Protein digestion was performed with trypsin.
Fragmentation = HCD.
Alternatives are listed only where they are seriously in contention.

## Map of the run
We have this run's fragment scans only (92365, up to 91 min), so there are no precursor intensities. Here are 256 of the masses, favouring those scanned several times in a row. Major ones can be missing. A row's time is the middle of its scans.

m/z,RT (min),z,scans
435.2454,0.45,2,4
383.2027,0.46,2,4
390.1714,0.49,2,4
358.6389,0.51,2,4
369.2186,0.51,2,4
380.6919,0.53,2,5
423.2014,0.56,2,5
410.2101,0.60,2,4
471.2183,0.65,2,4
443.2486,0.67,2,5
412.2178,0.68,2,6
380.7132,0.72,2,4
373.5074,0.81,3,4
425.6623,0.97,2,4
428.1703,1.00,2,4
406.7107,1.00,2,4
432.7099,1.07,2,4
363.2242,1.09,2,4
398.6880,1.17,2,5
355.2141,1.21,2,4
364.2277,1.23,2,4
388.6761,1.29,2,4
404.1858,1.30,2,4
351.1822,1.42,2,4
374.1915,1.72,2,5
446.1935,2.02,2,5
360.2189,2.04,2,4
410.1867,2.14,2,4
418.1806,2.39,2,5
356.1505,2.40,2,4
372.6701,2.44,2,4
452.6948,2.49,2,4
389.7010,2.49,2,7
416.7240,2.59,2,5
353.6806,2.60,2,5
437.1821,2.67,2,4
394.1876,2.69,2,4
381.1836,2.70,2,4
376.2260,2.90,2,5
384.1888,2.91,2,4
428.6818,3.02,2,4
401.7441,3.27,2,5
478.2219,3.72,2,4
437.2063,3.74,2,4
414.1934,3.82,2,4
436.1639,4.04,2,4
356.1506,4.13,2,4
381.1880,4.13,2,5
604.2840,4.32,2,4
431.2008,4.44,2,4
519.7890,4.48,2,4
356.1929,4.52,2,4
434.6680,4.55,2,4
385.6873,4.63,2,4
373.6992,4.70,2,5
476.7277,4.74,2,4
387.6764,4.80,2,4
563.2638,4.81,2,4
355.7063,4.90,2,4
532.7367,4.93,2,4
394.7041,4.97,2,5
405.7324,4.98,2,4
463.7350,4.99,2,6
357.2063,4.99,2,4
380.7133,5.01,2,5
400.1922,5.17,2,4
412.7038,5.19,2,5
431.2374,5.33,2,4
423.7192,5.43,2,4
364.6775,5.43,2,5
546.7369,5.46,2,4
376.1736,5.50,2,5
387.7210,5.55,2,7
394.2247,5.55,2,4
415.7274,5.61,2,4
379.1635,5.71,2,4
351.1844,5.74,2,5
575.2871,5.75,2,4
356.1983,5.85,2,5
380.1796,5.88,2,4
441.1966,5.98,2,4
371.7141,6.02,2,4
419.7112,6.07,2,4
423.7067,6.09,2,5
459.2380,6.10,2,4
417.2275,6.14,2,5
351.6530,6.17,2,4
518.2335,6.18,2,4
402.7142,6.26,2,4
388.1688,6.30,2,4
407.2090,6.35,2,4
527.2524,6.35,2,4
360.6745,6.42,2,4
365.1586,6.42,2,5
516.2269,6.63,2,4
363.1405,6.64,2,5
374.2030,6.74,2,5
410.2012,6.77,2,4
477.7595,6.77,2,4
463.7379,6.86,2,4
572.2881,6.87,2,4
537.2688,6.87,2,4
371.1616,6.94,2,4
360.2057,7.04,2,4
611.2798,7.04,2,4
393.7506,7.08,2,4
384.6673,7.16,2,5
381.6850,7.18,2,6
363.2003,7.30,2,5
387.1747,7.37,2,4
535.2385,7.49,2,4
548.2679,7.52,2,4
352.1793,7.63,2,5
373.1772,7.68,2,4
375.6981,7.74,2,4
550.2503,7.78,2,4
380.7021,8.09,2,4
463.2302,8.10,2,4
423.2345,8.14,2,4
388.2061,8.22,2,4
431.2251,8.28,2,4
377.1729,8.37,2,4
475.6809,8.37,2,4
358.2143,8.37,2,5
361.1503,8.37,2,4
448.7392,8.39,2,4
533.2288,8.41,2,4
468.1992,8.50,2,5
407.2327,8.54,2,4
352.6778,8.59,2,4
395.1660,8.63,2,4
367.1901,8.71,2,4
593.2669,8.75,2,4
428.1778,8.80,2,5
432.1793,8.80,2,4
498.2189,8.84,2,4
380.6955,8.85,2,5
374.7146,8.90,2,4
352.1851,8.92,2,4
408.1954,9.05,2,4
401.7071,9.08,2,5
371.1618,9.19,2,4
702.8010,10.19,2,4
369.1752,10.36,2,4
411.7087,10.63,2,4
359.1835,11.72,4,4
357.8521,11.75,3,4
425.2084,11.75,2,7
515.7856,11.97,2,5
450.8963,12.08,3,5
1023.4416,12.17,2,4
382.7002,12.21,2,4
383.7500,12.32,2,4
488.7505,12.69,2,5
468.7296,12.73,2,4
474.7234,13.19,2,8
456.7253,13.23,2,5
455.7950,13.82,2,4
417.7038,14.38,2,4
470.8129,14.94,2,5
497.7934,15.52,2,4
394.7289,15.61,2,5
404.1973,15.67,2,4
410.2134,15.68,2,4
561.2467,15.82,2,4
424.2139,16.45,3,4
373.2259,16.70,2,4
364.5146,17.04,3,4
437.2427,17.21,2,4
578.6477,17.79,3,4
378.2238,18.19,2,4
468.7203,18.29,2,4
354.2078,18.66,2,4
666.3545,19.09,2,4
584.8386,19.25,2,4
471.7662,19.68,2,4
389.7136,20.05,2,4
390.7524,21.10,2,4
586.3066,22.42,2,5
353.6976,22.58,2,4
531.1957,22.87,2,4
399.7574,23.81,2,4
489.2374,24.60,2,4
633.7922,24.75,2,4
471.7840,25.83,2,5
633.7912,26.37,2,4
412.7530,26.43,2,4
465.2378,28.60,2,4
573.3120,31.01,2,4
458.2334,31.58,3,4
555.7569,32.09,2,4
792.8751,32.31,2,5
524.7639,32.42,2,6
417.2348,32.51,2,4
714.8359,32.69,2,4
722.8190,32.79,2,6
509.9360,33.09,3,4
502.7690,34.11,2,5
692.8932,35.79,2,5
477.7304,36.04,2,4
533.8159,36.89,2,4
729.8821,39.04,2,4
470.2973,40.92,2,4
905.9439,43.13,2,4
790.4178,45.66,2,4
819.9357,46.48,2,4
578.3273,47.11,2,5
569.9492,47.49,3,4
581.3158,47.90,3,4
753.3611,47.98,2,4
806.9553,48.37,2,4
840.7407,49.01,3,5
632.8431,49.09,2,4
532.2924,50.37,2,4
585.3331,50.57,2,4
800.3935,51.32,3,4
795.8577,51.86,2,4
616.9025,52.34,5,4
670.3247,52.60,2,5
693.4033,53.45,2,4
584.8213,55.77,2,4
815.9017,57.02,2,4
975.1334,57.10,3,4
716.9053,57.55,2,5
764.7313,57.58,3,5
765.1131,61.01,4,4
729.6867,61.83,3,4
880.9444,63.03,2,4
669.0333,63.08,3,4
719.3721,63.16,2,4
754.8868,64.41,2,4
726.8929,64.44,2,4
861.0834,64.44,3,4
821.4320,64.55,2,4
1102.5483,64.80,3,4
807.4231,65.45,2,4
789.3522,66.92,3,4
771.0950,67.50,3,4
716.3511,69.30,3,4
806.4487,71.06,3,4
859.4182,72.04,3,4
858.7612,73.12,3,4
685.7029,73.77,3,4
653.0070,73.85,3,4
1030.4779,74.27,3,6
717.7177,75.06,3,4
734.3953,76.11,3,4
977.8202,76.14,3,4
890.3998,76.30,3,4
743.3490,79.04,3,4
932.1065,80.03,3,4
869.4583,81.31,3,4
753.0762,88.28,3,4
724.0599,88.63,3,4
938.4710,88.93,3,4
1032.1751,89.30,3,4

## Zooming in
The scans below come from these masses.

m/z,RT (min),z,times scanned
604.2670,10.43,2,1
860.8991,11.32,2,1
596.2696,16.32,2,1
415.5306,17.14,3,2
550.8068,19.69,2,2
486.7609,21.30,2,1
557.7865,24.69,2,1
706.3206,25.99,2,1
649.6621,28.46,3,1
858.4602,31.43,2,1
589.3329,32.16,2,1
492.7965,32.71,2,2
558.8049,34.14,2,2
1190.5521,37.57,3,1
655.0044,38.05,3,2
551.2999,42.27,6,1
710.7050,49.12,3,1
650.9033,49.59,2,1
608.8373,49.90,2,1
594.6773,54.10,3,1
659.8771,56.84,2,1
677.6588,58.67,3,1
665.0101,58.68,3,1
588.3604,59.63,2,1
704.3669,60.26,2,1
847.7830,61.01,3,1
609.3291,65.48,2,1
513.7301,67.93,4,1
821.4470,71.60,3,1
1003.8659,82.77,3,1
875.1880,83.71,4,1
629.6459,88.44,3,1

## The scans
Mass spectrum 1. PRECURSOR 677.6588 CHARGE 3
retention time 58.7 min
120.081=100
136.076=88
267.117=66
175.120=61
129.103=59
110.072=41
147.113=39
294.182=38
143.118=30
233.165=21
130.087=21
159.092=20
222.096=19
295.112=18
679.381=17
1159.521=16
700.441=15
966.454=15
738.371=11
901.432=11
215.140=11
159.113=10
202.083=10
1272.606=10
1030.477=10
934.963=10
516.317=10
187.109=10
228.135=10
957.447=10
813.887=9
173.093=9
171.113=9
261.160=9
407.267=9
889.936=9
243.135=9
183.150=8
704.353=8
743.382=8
Interpretation: VSEDDKLVEYDALLLDR with a calcium ion in place of two protons (+37.947 Da); the site is not settled
Confidence: 0.40
Competing matches: none
Peak labels: 175.120 is y1+, 516.317 is y4+, 700.441 is y6+, 743.382 is y12++, 966.454 is y16++, 187.109 is b2+, 957.447 is y16-H2O++, 159.113 is a2+, 136.076 is Y immonium

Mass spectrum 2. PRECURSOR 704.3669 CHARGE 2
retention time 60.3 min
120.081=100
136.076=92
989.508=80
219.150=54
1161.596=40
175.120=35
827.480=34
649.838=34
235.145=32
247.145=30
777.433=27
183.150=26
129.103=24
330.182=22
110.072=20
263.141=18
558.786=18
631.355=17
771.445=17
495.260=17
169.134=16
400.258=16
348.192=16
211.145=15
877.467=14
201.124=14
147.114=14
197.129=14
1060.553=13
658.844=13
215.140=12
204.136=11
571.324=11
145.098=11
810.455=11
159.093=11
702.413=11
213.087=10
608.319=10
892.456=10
Interpretation: FVTAPDFNLIDR
Confidence: 0.99
Competing matches: none
Peak labels: 175.120 is y1+, 777.433 is y6+, 892.456 is y7+, 989.508 is y8+, 495.260 is y8++, 1060.553 is y9+, 1161.596 is y10+, 247.145 is b2+, 348.192 is b3+, 330.182 is b3-H2O+, 219.150 is a2+, 201.124 is internal-VT, 213.087 is internal-PD, 120.081 is F immonium

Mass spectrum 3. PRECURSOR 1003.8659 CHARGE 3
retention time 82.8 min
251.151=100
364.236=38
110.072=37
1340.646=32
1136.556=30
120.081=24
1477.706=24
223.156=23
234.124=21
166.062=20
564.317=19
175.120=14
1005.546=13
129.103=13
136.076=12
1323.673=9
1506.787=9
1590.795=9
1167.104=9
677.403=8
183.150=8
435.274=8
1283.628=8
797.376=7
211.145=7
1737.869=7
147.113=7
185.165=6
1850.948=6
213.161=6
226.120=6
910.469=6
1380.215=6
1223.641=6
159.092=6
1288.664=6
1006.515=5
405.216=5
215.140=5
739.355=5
Interpretation: LHIAEIGTGPAVLFLHGFPEIWYSWR
Confidence: 0.99
Competing matches: none
Peak labels: 175.120 is y1+, 797.376 is y5+, 910.469 is y6+, 1136.556 is y8+, 1283.628 is y9+, 1340.646 is y10+, 1477.706 is y11+, 739.355 is y11++, 1590.795 is y12+, 1737.869 is y13+, 1850.948 is y14+, 1167.104 is y20++, 1223.641 is y21++, 1323.673 is y23++, 1380.215 is y24++, 251.151 is b2+, 364.236 is b3+, 435.274 is b4+, 564.317 is b5+, 677.403 is b6+, 223.156 is a2+, 185.165 is internal-VL-CO, 213.161 is internal-VL, 226.120 is internal-GPA, 110.072 is H immonium, 120.081 is F immonium, 136.076 is Y immonium, 159.092 is W immonium

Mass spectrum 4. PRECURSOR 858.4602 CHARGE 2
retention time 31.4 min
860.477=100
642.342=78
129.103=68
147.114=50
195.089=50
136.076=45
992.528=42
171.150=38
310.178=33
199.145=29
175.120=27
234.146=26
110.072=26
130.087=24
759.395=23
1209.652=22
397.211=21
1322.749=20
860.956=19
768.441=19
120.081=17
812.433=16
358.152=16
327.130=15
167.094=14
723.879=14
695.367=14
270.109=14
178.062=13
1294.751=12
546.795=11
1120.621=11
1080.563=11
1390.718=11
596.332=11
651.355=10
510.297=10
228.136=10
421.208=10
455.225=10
Interpretation: VVAGPGDKPMINVQYK
Confidence: 0.99
Competing matches: none
Peak labels: 147.114 is y1+, 310.178 is y2+, 651.355 is y5+, 992.528 is y8+, 1120.621 is y9+, 695.367 is y12++, 723.879 is y13++, 759.395 is y14++, 199.145 is b2+, 129.103 is y1-H2O+, 130.087 is y1-NH3+, 421.208 is y3-NH3+, 171.150 is a2+, 228.136 is internal-VAG, 270.109 is internal-PGD, 327.130 is internal-GPGD, 136.076 is Y immonium

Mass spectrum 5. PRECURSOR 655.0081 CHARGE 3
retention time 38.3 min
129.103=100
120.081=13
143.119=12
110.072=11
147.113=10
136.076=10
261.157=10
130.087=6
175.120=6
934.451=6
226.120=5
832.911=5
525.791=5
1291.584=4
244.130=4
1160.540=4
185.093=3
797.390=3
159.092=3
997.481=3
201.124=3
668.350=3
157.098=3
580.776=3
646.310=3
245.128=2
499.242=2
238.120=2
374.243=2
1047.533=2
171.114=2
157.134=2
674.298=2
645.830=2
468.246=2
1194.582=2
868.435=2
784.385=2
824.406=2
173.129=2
Interpretation: GIKPSATNFLHEYMINK
Confidence: 0.99
Competing matches: none
Peak labels: 147.113 is y1+, 261.157 is y2+, 374.243 is y3+, 668.350 is y5+, 797.390 is y6+, 934.451 is y7+, 1047.533 is y8+, 784.385 is y13++, 832.911 is y14++, 171.114 is b2+, 129.103 is y1-H2O+, 130.087 is y1-NH3+, 244.130 is y2-NH3+, 646.310 is y10-NH3++, 824.406 is y14-NH3++, 143.119 is a2+, 157.098 is internal-PS-CO, 185.093 is internal-PS, 110.072 is H immonium, 120.081 is F immonium, 136.076 is Y immonium

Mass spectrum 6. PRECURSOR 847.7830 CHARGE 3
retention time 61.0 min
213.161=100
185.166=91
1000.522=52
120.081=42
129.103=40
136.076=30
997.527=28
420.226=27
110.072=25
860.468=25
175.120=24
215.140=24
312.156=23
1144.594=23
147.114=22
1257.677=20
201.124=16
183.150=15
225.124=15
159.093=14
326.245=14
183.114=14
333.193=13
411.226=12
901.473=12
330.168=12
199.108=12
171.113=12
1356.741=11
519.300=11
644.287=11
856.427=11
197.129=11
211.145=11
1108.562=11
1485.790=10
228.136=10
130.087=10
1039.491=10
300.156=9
Interpretation: IVLSEPTGSTAEVLFHGGQVVSWK
Confidence: 0.99
Competing matches: none
Peak labels: 147.114 is y1+, 333.193 is y2+, 420.226 is y3+, 519.300 is y4+, 860.468 is y8+, 997.527 is y9+, 1144.594 is y10+, 1257.677 is y11+, 1356.741 is y12+, 1485.790 is y13+, 901.473 is y17++, 1000.522 is y19++, 1108.562 is y21++, 213.161 is b2+, 326.245 is b3+, 129.103 is y1-H2O+, 130.087 is y1-NH3+, 185.166 is a2+, 171.113 is internal-PT-CO, 183.114 is internal-LS-H2O, 199.108 is internal-PT, 201.124 is internal-LS, 228.136 is internal-QV, 300.156 is internal-AEV, 312.156 is internal-LSE-H2O, 330.168 is internal-LSE, 110.072 is H immonium, 120.081 is F immonium, 159.093 is W immonium

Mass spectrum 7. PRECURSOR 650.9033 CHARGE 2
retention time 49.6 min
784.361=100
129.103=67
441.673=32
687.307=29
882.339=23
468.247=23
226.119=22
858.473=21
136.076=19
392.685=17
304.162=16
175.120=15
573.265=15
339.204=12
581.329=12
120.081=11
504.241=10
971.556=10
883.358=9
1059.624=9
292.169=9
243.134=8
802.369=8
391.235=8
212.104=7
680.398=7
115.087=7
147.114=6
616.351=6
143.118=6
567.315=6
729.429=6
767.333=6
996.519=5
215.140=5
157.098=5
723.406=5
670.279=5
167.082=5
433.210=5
Interpretation: LKPSVAGFLLQK
Confidence: 0.55
Competing matches: none
Peak labels: 147.114 is y1+, 1059.624 is y10+, 129.103 is y1-H2O+, 120.081 is F immonium

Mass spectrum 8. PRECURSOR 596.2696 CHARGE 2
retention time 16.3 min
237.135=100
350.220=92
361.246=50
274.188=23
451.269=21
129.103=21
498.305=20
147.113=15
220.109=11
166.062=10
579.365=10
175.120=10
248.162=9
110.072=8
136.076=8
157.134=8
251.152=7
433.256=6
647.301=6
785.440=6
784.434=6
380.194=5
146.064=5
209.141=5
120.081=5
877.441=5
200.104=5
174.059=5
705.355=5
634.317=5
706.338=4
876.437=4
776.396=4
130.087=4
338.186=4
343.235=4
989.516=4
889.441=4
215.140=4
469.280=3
Interpretation: [+42.0106]-MENKEEDVR
Confidence: 0.90
Competing matches: none
Peak labels: 175.120 is y1+, 274.188 is y2+, 647.301 is y5+, 889.441 is y7+, 174.059 is b1+, 146.064 is a1+

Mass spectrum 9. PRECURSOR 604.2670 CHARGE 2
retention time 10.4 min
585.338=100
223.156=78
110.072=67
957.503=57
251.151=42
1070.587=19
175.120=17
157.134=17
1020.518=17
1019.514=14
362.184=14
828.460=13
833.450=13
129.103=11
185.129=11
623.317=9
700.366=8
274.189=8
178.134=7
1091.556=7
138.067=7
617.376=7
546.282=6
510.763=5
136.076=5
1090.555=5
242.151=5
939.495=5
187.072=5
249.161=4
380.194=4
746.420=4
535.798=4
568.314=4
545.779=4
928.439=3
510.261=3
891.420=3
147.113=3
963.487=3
Interpretation: [+42.0106]-M[+15.9949]ENKEEDVR
Confidence: 0.90
Competing matches: none
Peak labels: 175.120 is y1+, 274.189 is y2+

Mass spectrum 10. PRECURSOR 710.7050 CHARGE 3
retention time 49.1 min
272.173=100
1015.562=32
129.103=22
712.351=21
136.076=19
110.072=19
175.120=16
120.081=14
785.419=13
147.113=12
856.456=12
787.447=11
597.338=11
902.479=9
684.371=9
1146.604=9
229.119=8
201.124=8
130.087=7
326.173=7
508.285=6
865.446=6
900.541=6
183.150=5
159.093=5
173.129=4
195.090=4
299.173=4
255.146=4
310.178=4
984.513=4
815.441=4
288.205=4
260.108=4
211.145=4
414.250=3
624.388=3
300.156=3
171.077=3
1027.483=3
Interpretation: ISGRPLYLDMQATSPIDPR
Confidence: 0.85
Competing matches: ISGRPLYLDMQATTPVDPR (prob. 0.10)
Peak labels for the leading candidate: 175.120 is y1+, 272.173 is y2+, 597.338 is y5+, 299.173 is y5++, 684.371 is y6+, 785.419 is y7+, 856.456 is y8+, 984.513 is y9+, 201.124 is b2+, 414.250 is b4+, 624.388 is b6+, 787.447 is b7+, 900.541 is b8+, 1015.562 is b9+, 508.285 is b9++, 1146.604 is b10+, 255.146 is y2-NH3+, 173.129 is a2+, 183.150 is internal-PL-CO, 211.145 is internal-PL, 229.119 is internal-LD, 260.108 is internal-MQ, 326.173 is internal-PID, 136.076 is Y immonium

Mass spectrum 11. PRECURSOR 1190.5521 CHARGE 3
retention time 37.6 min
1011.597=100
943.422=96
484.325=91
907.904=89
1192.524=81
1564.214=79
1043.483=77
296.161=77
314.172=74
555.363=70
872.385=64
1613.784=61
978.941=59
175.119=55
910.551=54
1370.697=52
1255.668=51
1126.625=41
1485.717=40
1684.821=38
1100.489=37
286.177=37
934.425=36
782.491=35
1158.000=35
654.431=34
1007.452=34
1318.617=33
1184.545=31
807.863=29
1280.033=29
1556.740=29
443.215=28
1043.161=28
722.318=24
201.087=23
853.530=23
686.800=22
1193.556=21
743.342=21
Interpretation: [+42.0106]-ASIEPQHEHREEEEAAAGADDEDTGAQVAPIVR
Confidence: 0.99
Competing matches: none
Peak labels: 175.119 is y1+, 484.325 is y4+, 555.363 is y5+, 654.431 is y6+, 782.491 is y7+, 853.530 is y8+, 910.551 is y9+, 1011.597 is y10+, 1126.625 is y11+, 1255.668 is y12+, 1370.697 is y13+, 1485.717 is y14+, 1613.784 is y16+, 1684.821 is y17+, 1318.617 is y25++, 1564.214 is y29++, 201.087 is b2+, 314.172 is b3+, 443.215 is b4+, 934.425 is b8+, 743.342 is b12++, 807.863 is b13++, 872.385 is b14++, 907.904 is b15++, 943.422 is b16++, 978.941 is b17++, 1007.452 is b18++, 1100.489 is b20++, 1158.000 is b21++, 1280.033 is b23++, 296.161 is b3-H2O+, 286.177 is a3+, 1184.545 is precursor-H2O+++

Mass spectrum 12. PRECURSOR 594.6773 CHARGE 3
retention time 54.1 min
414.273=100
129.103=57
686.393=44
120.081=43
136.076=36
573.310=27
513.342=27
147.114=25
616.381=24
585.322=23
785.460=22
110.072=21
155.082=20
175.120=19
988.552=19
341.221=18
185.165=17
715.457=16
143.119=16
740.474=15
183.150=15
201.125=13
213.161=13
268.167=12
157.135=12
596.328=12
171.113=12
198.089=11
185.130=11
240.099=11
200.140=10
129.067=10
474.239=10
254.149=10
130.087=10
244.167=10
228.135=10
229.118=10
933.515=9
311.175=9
Interpretation: KMVDVLVEQNIVPGIK
Confidence: 0.99
Competing matches: none
Peak labels: 147.114 is y1+, 414.273 is y4+, 513.342 is y5+, 740.474 is y7+, 474.239 is b4+, 573.310 is b5+, 686.393 is b6+, 785.460 is b7+, 129.103 is y1-H2O+, 130.087 is y1-NH3+, 254.149 is internal-VPG, 268.167 is internal-PGI

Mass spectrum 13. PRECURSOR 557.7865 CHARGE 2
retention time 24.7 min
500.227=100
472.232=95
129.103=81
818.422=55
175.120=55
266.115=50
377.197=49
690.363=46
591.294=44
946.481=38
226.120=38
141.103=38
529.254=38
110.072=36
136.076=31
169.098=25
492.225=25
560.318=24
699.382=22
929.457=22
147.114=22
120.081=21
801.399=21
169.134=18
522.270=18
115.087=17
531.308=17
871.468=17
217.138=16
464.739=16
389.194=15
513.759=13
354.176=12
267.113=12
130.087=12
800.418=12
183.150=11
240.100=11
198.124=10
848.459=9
Interpretation: APQQVVDAMR
Confidence: 0.99
Competing matches: none
Peak labels: 175.120 is y1+, 377.197 is y3+, 492.225 is y4+, 591.294 is y5+, 690.363 is y6+, 818.422 is y7+, 946.481 is y8+, 522.270 is y9++, 169.098 is b2+, 800.418 is y7-H2O+, 801.399 is y7-NH3+, 929.457 is y8-NH3+, 464.739 is y8-H2O++, 513.759 is y9-NH3++, 141.103 is a2+, 354.176 is internal-PQQ

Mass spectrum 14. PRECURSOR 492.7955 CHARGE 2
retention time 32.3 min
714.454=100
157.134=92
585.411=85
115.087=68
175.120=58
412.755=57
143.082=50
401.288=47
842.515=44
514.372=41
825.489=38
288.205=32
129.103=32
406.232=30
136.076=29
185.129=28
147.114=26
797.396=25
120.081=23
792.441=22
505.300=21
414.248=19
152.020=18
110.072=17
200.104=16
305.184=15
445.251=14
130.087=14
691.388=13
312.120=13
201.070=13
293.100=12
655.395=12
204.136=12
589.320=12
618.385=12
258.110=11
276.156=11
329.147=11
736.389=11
Interpretation: AAQEALLLR
Confidence: 0.50
Competing matches: AAQEALLIR (prob. 0.50)
Peak labels for the leading candidate: 175.120 is y1+, 288.205 is y2+, 401.288 is y3+, 514.372 is y4+, 585.411 is y5+, 714.454 is y6+, 842.515 is y7+, 143.082 is b2+, 825.489 is y7-NH3+, 412.755 is y7-H2O++, 115.087 is a2+, 157.134 is internal-AL-CO, 185.129 is internal-AL, 200.104 is internal-AQ, 258.110 is internal-QE, 329.147 is internal-AQE

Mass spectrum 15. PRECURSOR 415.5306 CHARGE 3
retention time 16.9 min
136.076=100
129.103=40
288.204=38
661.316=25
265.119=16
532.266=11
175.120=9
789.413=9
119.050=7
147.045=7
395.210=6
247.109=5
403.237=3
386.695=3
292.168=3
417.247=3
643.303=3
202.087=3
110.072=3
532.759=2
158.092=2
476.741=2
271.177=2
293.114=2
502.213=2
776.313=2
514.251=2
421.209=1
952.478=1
Interpretation: YEYKEEDLR
Confidence: 0.99
Competing matches: none
Peak labels: 175.120 is y1+, 288.204 is y2+, 661.316 is y5+, 789.413 is y6+, 395.210 is y6++, 952.478 is y7+, 476.741 is y7++, 293.114 is b2+, 158.092 is y1-NH3+, 271.177 is y2-NH3+, 643.303 is y5-H2O+, 386.695 is y6-NH3++, 265.119 is a2+, 292.168 is internal-YK, 421.209 is internal-EYK, 502.213 is internal-KEED, 136.076 is Y immonium

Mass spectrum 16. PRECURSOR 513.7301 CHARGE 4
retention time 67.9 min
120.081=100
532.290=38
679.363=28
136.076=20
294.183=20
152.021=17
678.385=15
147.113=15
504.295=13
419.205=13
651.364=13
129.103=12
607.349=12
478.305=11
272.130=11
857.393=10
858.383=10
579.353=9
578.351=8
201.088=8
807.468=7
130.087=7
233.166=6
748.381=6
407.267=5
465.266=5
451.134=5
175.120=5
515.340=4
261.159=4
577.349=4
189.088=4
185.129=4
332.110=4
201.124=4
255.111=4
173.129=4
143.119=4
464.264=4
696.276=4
Interpretation: none found

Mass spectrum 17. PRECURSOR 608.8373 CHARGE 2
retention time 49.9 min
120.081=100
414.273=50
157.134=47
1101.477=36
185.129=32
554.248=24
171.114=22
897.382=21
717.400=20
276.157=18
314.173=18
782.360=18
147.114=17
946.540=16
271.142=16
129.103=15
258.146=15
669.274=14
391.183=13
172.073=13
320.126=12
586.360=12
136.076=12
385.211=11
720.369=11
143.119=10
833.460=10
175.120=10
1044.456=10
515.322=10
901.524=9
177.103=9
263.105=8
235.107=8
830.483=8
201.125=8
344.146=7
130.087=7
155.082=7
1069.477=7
Interpretation: NGVLLEAFPTR
Confidence: 0.99
Competing matches: none
Peak labels: 175.120 is y1+, 720.369 is y6+, 833.460 is y7+, 946.540 is y8+, 172.073 is b2+, 271.142 is b3+, 120.081 is F immonium
Apparently also in the isolation window: ALEALMATPGLK [z=2] - 147.114 is y1+, 185.129 is b2+, 314.173 is b3+, 385.211 is b4+, 414.273 is y4+, 515.322 is y5+, 586.360 is y6+, 717.400 is y7+, 830.483 is y8+, 901.524 is y9+

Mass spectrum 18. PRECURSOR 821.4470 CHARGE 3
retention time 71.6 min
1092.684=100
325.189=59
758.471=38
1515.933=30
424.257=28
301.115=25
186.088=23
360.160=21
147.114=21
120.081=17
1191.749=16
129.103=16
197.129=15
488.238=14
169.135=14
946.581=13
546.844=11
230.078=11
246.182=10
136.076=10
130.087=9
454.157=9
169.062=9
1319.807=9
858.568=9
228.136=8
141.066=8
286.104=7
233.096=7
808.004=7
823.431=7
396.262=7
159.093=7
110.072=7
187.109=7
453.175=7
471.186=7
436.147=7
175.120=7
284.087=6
Interpretation: ANDSTMLDVPVQVPHSVLLSLVK
Confidence: 0.90
Competing matches: none
Peak labels: 147.114 is y1+, 246.182 is y2+, 858.568 is y8+, 1092.684 is y10+, 546.844 is y10++, 1191.749 is y11+, 1319.807 is y12+, 1515.933 is y14+, 758.471 is y14++, 808.004 is y15++, 186.088 is b2+, 301.115 is b3+, 129.103 is y1-H2O+, 130.087 is y1-NH3+, 169.062 is b2-NH3+, 284.087 is b3-NH3+, 471.186 is b5-H2O+, 169.135 is internal-VP-CO, 187.109 is internal-SV, 197.129 is internal-VP, 228.136 is internal-VQ, 230.078 is internal-ND, 233.096 is internal-TM, 325.189 is internal-PVQ, 360.160 is internal-MLD, 424.257 is internal-VPVQ, 110.072 is H immonium

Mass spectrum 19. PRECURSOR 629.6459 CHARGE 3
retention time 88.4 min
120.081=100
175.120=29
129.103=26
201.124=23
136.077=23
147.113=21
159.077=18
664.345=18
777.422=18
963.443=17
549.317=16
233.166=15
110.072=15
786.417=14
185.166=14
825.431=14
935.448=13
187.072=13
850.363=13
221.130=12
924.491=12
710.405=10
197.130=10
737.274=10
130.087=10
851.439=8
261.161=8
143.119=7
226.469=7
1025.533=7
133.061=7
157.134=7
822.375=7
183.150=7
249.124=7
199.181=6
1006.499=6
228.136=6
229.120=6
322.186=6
Interpretation: DAEGQDVLLFIDNIFR and a sodium ion in place of a proton (+21.982 Da), position not fixed by the fragments
Confidence: 0.90
Competing matches: none
Peak labels: 175.120 is y1+, 322.186 is y2+, 549.317 is y4+, 664.345 is y5+, 777.422 is y6+, 924.491 is y7+, 786.417 is y13++, 187.072 is b2+, 737.274 is b7+, 850.363 is b8+, 963.443 is b9+, 159.077 is a2+, 935.448 is a9+, 201.124 is internal-ID-CO, 228.136 is internal-NI, 229.120 is internal-ID, 233.166 is internal-LF-CO, 261.161 is internal-LF, 120.081 is F immonium

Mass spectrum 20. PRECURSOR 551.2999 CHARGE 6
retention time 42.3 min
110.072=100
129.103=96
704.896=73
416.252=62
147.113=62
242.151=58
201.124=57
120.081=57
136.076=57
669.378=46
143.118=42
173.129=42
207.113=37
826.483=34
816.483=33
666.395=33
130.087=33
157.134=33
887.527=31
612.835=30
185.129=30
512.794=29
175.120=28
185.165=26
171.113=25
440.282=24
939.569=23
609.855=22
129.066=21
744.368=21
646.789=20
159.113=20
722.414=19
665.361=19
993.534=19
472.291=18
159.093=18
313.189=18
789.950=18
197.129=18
Interpretation: ISVDHVAHLKPSDGGSAATQLAAHLTGIHSAIK
Confidence: 0.60
Competing matches: none
Peak labels: 147.113 is y1+, 826.483 is y8+, 939.569 is y9+, 609.855 is y12++, 666.395 is y13++, 201.124 is b2+, 129.103 is y1-H2O+, 130.087 is y1-NH3+, 173.129 is a2+, 110.072 is H immonium
Apparently also in the isolation window: AGLALAEHASSILPATK [z=3] - 129.066 is b2+, 242.151 is b3+, 313.189 is b4+, 416.252 is y4+, 816.483 is y8+, 887.527 is y9+

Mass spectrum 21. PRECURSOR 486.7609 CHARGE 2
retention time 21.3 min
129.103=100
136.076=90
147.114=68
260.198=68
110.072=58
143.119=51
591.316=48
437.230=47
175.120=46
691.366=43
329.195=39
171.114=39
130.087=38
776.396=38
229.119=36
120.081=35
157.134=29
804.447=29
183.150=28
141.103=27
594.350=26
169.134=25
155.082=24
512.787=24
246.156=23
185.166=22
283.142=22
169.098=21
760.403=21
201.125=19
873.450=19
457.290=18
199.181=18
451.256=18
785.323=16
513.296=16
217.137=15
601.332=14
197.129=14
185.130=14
Interpretation: VPGQPEAFK
Confidence: 0.99
Competing matches: none
Peak labels: 147.114 is y1+, 591.316 is y5+, 776.396 is y7+, 873.450 is y8+, 437.230 is y8++, 197.129 is b2+, 129.103 is y1-H2O+, 130.087 is y1-NH3+, 169.134 is a2+, 283.142 is internal-PGQ, 120.081 is F immonium

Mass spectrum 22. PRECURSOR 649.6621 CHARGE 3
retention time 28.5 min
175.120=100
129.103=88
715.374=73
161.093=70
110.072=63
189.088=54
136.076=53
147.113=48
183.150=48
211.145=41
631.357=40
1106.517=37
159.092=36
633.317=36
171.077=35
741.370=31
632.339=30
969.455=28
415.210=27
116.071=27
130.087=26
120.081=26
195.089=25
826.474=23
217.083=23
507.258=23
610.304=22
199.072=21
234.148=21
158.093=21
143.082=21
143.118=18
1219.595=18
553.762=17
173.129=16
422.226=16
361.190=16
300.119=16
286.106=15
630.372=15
Interpretation: TSESLPILHNNPHSWSK
Confidence: 0.99
Competing matches: none
Peak labels: 147.113 is y1+, 234.148 is y2+, 507.258 is y4+, 741.370 is y6+, 969.455 is y8+, 1106.517 is y9+, 553.762 is y9++, 1219.595 is y10+, 610.304 is y10++, 715.374 is y12++, 189.088 is b2+, 129.103 is y1-H2O+, 130.087 is y1-NH3+, 171.077 is b2-H2O+, 300.119 is b3-H2O+, 161.093 is a2+, 183.150 is internal-LP-CO, 199.072 is internal-SE-H2O, 211.145 is internal-LP, 217.083 is internal-SE, 110.072 is H immonium, 159.092 is W immonium

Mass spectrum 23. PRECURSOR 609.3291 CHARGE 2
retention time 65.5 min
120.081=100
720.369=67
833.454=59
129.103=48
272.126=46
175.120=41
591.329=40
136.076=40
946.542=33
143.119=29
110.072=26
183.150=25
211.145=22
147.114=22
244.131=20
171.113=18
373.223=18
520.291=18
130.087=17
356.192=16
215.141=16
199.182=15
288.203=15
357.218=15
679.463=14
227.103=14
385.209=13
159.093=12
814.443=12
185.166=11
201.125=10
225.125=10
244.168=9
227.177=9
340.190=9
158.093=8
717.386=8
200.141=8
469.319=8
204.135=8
Against scan 17, the neutral mass is about 0.98 Da heavier. Recurring here: scan 17's y1+, y6+, y7+ and y8+. Shifted by that mass: that scan's b3+ to 272.126.
Interpretation: N[+0.9840]GVLLEAFPTR
Confidence: 0.98
Competing matches: none
Peak labels: 175.120 is y1+, 373.223 is y3+, 520.291 is y4+, 591.329 is y5+, 720.369 is y6+, 833.454 is y7+, 946.542 is y8+, 272.126 is b3+, 385.209 is b4+, 158.093 is y1-NH3+, 356.192 is y3-NH3+, 244.131 is a3+, 357.218 is a4+, 199.182 is internal-LL-CO, 227.177 is internal-LL, 120.081 is F immonium

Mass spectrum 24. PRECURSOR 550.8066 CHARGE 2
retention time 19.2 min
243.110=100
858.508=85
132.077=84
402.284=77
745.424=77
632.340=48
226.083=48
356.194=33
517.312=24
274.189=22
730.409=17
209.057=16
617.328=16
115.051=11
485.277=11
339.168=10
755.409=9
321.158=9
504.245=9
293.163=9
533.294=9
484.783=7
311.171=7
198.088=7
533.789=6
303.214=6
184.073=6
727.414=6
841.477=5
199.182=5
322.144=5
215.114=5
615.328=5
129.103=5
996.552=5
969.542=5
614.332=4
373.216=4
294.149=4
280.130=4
Interpretation: NQLIDDVRK
Confidence: 0.99
Competing matches: none
Peak labels: 303.214 is y2+, 402.284 is y3+, 517.312 is y4+, 632.340 is y5+, 745.424 is y6+, 373.216 is y6++, 858.508 is y7+, 243.110 is b2+, 356.194 is b3+, 129.103 is y1-H2O+, 614.332 is y5-H2O+, 727.414 is y6-H2O+, 841.477 is y7-NH3+, 969.542 is y8-NH3+, 484.783 is y8-H2O++, 485.277 is y8-NH3++, 226.083 is b2-NH3+, 339.168 is b3-NH3+, 215.114 is a2+

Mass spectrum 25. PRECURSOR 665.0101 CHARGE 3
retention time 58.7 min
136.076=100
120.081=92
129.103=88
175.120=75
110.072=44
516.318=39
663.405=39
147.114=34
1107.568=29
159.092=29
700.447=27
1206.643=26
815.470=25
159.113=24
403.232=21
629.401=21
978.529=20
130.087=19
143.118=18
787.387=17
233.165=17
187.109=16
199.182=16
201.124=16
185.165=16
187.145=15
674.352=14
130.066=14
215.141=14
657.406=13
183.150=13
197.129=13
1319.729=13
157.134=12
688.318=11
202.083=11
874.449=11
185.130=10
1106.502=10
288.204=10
Interpretation: VSEDDKLVEYDALLLDR
Confidence: 0.99
Competing matches: none
Peak labels: 175.120 is y1+, 403.232 is y3+, 516.318 is y4+, 629.401 is y5+, 815.470 is y7+, 978.529 is y8+, 1107.568 is y9+, 1206.643 is y10+, 1319.729 is y11+, 187.109 is b2+, 787.387 is b7+, 159.113 is a2+, 157.134 is internal-AL-CO, 185.130 is internal-AL, 136.076 is Y immonium

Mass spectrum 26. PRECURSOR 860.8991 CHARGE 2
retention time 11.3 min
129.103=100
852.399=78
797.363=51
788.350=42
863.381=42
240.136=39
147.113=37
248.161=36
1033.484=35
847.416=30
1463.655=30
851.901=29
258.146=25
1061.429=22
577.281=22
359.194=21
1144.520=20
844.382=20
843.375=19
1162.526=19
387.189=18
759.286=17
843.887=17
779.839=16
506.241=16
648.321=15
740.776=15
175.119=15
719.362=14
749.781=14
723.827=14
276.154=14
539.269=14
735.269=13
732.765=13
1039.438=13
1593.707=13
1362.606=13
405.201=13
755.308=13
Interpretation: KETAEEGEGAAAAEETK
Confidence: 0.99
Competing matches: none
Peak labels: 147.113 is y1+, 248.161 is y2+, 577.281 is y5+, 648.321 is y6+, 719.362 is y7+, 847.416 is y9+, 1033.484 is y11+, 1162.526 is y12+, 1362.606 is y14+, 1463.655 is y15+, 258.146 is b2+, 359.194 is b3+, 1144.520 is b12+, 129.103 is y1-H2O+, 387.189 is y8-NH3++, 240.136 is b2-H2O+, 851.901 is precursor-H2O++

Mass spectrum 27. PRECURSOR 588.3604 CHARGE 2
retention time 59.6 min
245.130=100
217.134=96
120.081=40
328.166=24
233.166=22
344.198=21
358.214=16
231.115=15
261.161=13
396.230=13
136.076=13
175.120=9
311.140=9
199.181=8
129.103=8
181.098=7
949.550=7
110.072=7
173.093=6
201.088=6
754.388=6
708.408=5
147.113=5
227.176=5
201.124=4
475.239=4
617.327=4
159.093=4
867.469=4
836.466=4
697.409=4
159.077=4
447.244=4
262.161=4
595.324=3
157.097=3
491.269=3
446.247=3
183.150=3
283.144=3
Interpretation: LILQLTTAFR
Confidence: 0.99
Competing matches: none
Peak labels: 175.120 is y1+, 595.324 is y5+, 708.408 is y6+, 836.466 is y7+, 949.550 is y8+, 227.176 is b2+, 199.181 is a2+, 120.081 is F immonium

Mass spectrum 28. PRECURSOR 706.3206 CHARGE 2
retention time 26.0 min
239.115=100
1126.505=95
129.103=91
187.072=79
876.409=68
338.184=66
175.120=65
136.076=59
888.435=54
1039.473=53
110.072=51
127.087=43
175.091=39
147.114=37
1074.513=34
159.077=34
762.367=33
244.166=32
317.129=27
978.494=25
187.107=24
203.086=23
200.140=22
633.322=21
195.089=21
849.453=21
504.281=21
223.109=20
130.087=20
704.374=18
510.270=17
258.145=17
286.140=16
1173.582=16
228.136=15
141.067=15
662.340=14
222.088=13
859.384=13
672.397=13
Interpretation: GEVSYNEETLDR
Confidence: 0.99
Competing matches: none
Peak labels: 175.120 is y1+, 504.281 is y4+, 633.322 is y5+, 762.367 is y6+, 876.409 is y7+, 1039.473 is y8+, 1126.505 is y9+, 187.072 is b2+, 286.140 is b3+, 859.384 is y7-NH3+, 159.077 is a2+, 258.145 is a3+, 136.076 is Y immonium

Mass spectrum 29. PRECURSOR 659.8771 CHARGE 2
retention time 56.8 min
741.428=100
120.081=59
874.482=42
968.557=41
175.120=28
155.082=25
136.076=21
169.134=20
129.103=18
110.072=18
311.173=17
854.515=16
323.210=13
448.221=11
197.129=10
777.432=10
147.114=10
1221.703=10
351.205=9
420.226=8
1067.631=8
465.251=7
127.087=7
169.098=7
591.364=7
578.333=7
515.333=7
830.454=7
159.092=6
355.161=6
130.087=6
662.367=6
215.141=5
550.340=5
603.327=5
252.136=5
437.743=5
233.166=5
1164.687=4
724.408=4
Interpretation: PGPVNIPEQVLR
Confidence: 0.99
Competing matches: none
Peak labels: 175.120 is y1+, 515.333 is y4+, 741.428 is y6+, 854.515 is y7+, 968.557 is y8+, 1067.631 is y9+, 1164.687 is y10+, 1221.703 is y11+, 155.082 is b2+, 252.136 is b3+, 351.205 is b4+, 465.251 is b5+, 578.333 is b6+, 724.408 is y6-NH3+, 448.221 is b5-NH3+, 127.087 is a2+, 323.210 is a4+, 550.340 is a6+, 169.134 is internal-PV-CO, 197.129 is internal-PV, 311.173 is internal-PVN, 355.161 is internal-PEQ

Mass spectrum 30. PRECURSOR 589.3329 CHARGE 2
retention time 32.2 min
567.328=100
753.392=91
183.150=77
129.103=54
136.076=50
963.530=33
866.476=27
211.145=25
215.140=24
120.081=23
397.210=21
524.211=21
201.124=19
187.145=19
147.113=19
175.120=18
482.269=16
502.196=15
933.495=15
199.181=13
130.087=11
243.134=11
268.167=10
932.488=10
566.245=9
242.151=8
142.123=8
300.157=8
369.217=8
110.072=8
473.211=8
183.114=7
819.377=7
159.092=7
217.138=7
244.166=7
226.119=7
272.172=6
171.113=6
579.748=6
Interpretation: LTPIGEPPTPR
Confidence: 0.50
Competing matches: ITPIGEPPTPR (prob. 0.50)
Peak labels for the leading candidate: 175.120 is y1+, 272.172 is y2+, 567.328 is y5+, 753.392 is y7+, 866.476 is y8+, 963.530 is y9+, 482.269 is y9++, 215.140 is b2+, 187.145 is a2+, 268.167 is internal-PIG, 300.157 is internal-IGE, 369.217 is internal-TPIG, 397.210 is internal-PIGE

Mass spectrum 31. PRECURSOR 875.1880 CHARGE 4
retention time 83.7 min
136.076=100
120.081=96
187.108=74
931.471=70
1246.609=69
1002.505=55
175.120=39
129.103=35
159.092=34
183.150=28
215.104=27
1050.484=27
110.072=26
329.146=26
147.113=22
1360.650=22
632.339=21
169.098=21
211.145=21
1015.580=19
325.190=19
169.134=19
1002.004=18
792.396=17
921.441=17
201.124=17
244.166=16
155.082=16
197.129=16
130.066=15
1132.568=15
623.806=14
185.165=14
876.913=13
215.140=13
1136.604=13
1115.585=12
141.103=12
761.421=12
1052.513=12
Interpretation: DVNWTSVRPVYIYGPLNYNPVEEWFFHR
Confidence: 0.90
Competing matches: none
Peak labels: 175.120 is y1+, 792.396 is y5+, 921.441 is y6+, 1050.484 is y7+, 1246.609 is y9+, 623.806 is y9++, 1360.650 is y10+, 215.104 is b2+, 329.146 is b3+, 187.108 is a2+, 155.082 is internal-GP, 169.134 is internal-PV-CO, 183.150 is internal-PL-CO, 197.129 is internal-PV, 211.145 is internal-PL, 325.190 is internal-PLN, 110.072 is H immonium, 120.081 is F immonium, 136.076 is Y immonium, 159.092 is W immonium

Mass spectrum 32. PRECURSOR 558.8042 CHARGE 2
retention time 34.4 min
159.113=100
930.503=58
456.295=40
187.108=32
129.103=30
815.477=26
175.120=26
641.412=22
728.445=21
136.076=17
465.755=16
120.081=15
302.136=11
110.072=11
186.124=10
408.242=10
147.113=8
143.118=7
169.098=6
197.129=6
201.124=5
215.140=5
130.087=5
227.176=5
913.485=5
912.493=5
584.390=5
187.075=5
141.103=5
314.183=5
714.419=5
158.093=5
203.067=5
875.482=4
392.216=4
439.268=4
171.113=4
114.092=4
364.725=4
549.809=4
Interpretation: VSDSIGVVQGR
Confidence: 0.90
Competing matches: none
Peak labels: 175.120 is y1+, 728.445 is y7+, 364.725 is y7++, 815.477 is y8+, 408.242 is y8++, 930.503 is y9+, 465.755 is y9++, 187.108 is b2+, 302.136 is b3+, 158.093 is y1-NH3+, 912.493 is y9-H2O+, 913.485 is y9-NH3+, 169.098 is b2-H2O+, 159.113 is a2+, 143.118 is internal-IG-CO, 171.113 is internal-IG, 201.124 is internal-SI, 203.067 is internal-SD

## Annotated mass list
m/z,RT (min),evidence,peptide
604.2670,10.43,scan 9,[+42.0106]-M[+15.9949]ENKEEDVR
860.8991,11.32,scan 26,KETAEEGEGAAAAEETK
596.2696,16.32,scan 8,[+42.0106]-MENKEEDVR
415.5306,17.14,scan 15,YEYKEEDLR
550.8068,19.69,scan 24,NQLIDDVRK
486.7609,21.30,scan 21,VPGQPEAFK
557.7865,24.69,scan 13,APQQVVDAMR
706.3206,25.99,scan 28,GEVSYNEETLDR
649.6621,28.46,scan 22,TSESLPILHNNPHSWSK
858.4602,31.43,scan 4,VVAGPGDKPMINVQYK
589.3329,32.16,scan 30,LTPIGEPPTPR (I or L uncertain)
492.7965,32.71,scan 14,AAQEALLLR (I or L uncertain)
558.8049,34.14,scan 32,VSDSIGVVQGR
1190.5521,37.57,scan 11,[+42.0106]-ASIEPQHEHREEEEAAAGADDEDTGAQVAPIVR
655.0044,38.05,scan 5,GIKPSATNFLHEYMINK
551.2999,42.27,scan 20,ISVDHVAHLKPSDGGSAATQLAAHLTGIHSAIK (uncertain)
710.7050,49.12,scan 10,ISGRPLYLDMQATSPIDPR
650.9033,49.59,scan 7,LKPSVAGFLLQK (uncertain)
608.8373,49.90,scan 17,NGVLLEAFPTR
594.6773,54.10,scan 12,KMVDVLVEQNIVPGIK
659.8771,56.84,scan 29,PGPVNIPEQVLR
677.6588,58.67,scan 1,VSEDDKLVEYDALLLDR + a calcium ion in place of two protons (+37.947 Da) (site open) (only a guess)
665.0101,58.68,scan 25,VSEDDKLVEYDALLLDR
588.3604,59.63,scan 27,LILQLTTAFR
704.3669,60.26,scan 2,FVTAPDFNLIDR
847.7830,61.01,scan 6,IVLSEPTGSTAEVLFHGGQVVSWK
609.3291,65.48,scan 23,N[+0.9840]GVLLEAFPTR
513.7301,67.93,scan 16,unassigned
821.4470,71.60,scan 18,ANDSTMLDVPVQVPHSVLLSLVK
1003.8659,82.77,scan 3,LHIAEIGTGPAVLFLHGFPEIWYSWR
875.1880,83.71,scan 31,DVNWTSVRPVYIYGPLNYNPVEEWFFHR
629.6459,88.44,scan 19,"DAEGQDVLLFIDNIFR and a sodium ion in place of a proton (+21.982 Da), position not fixed by the fragments"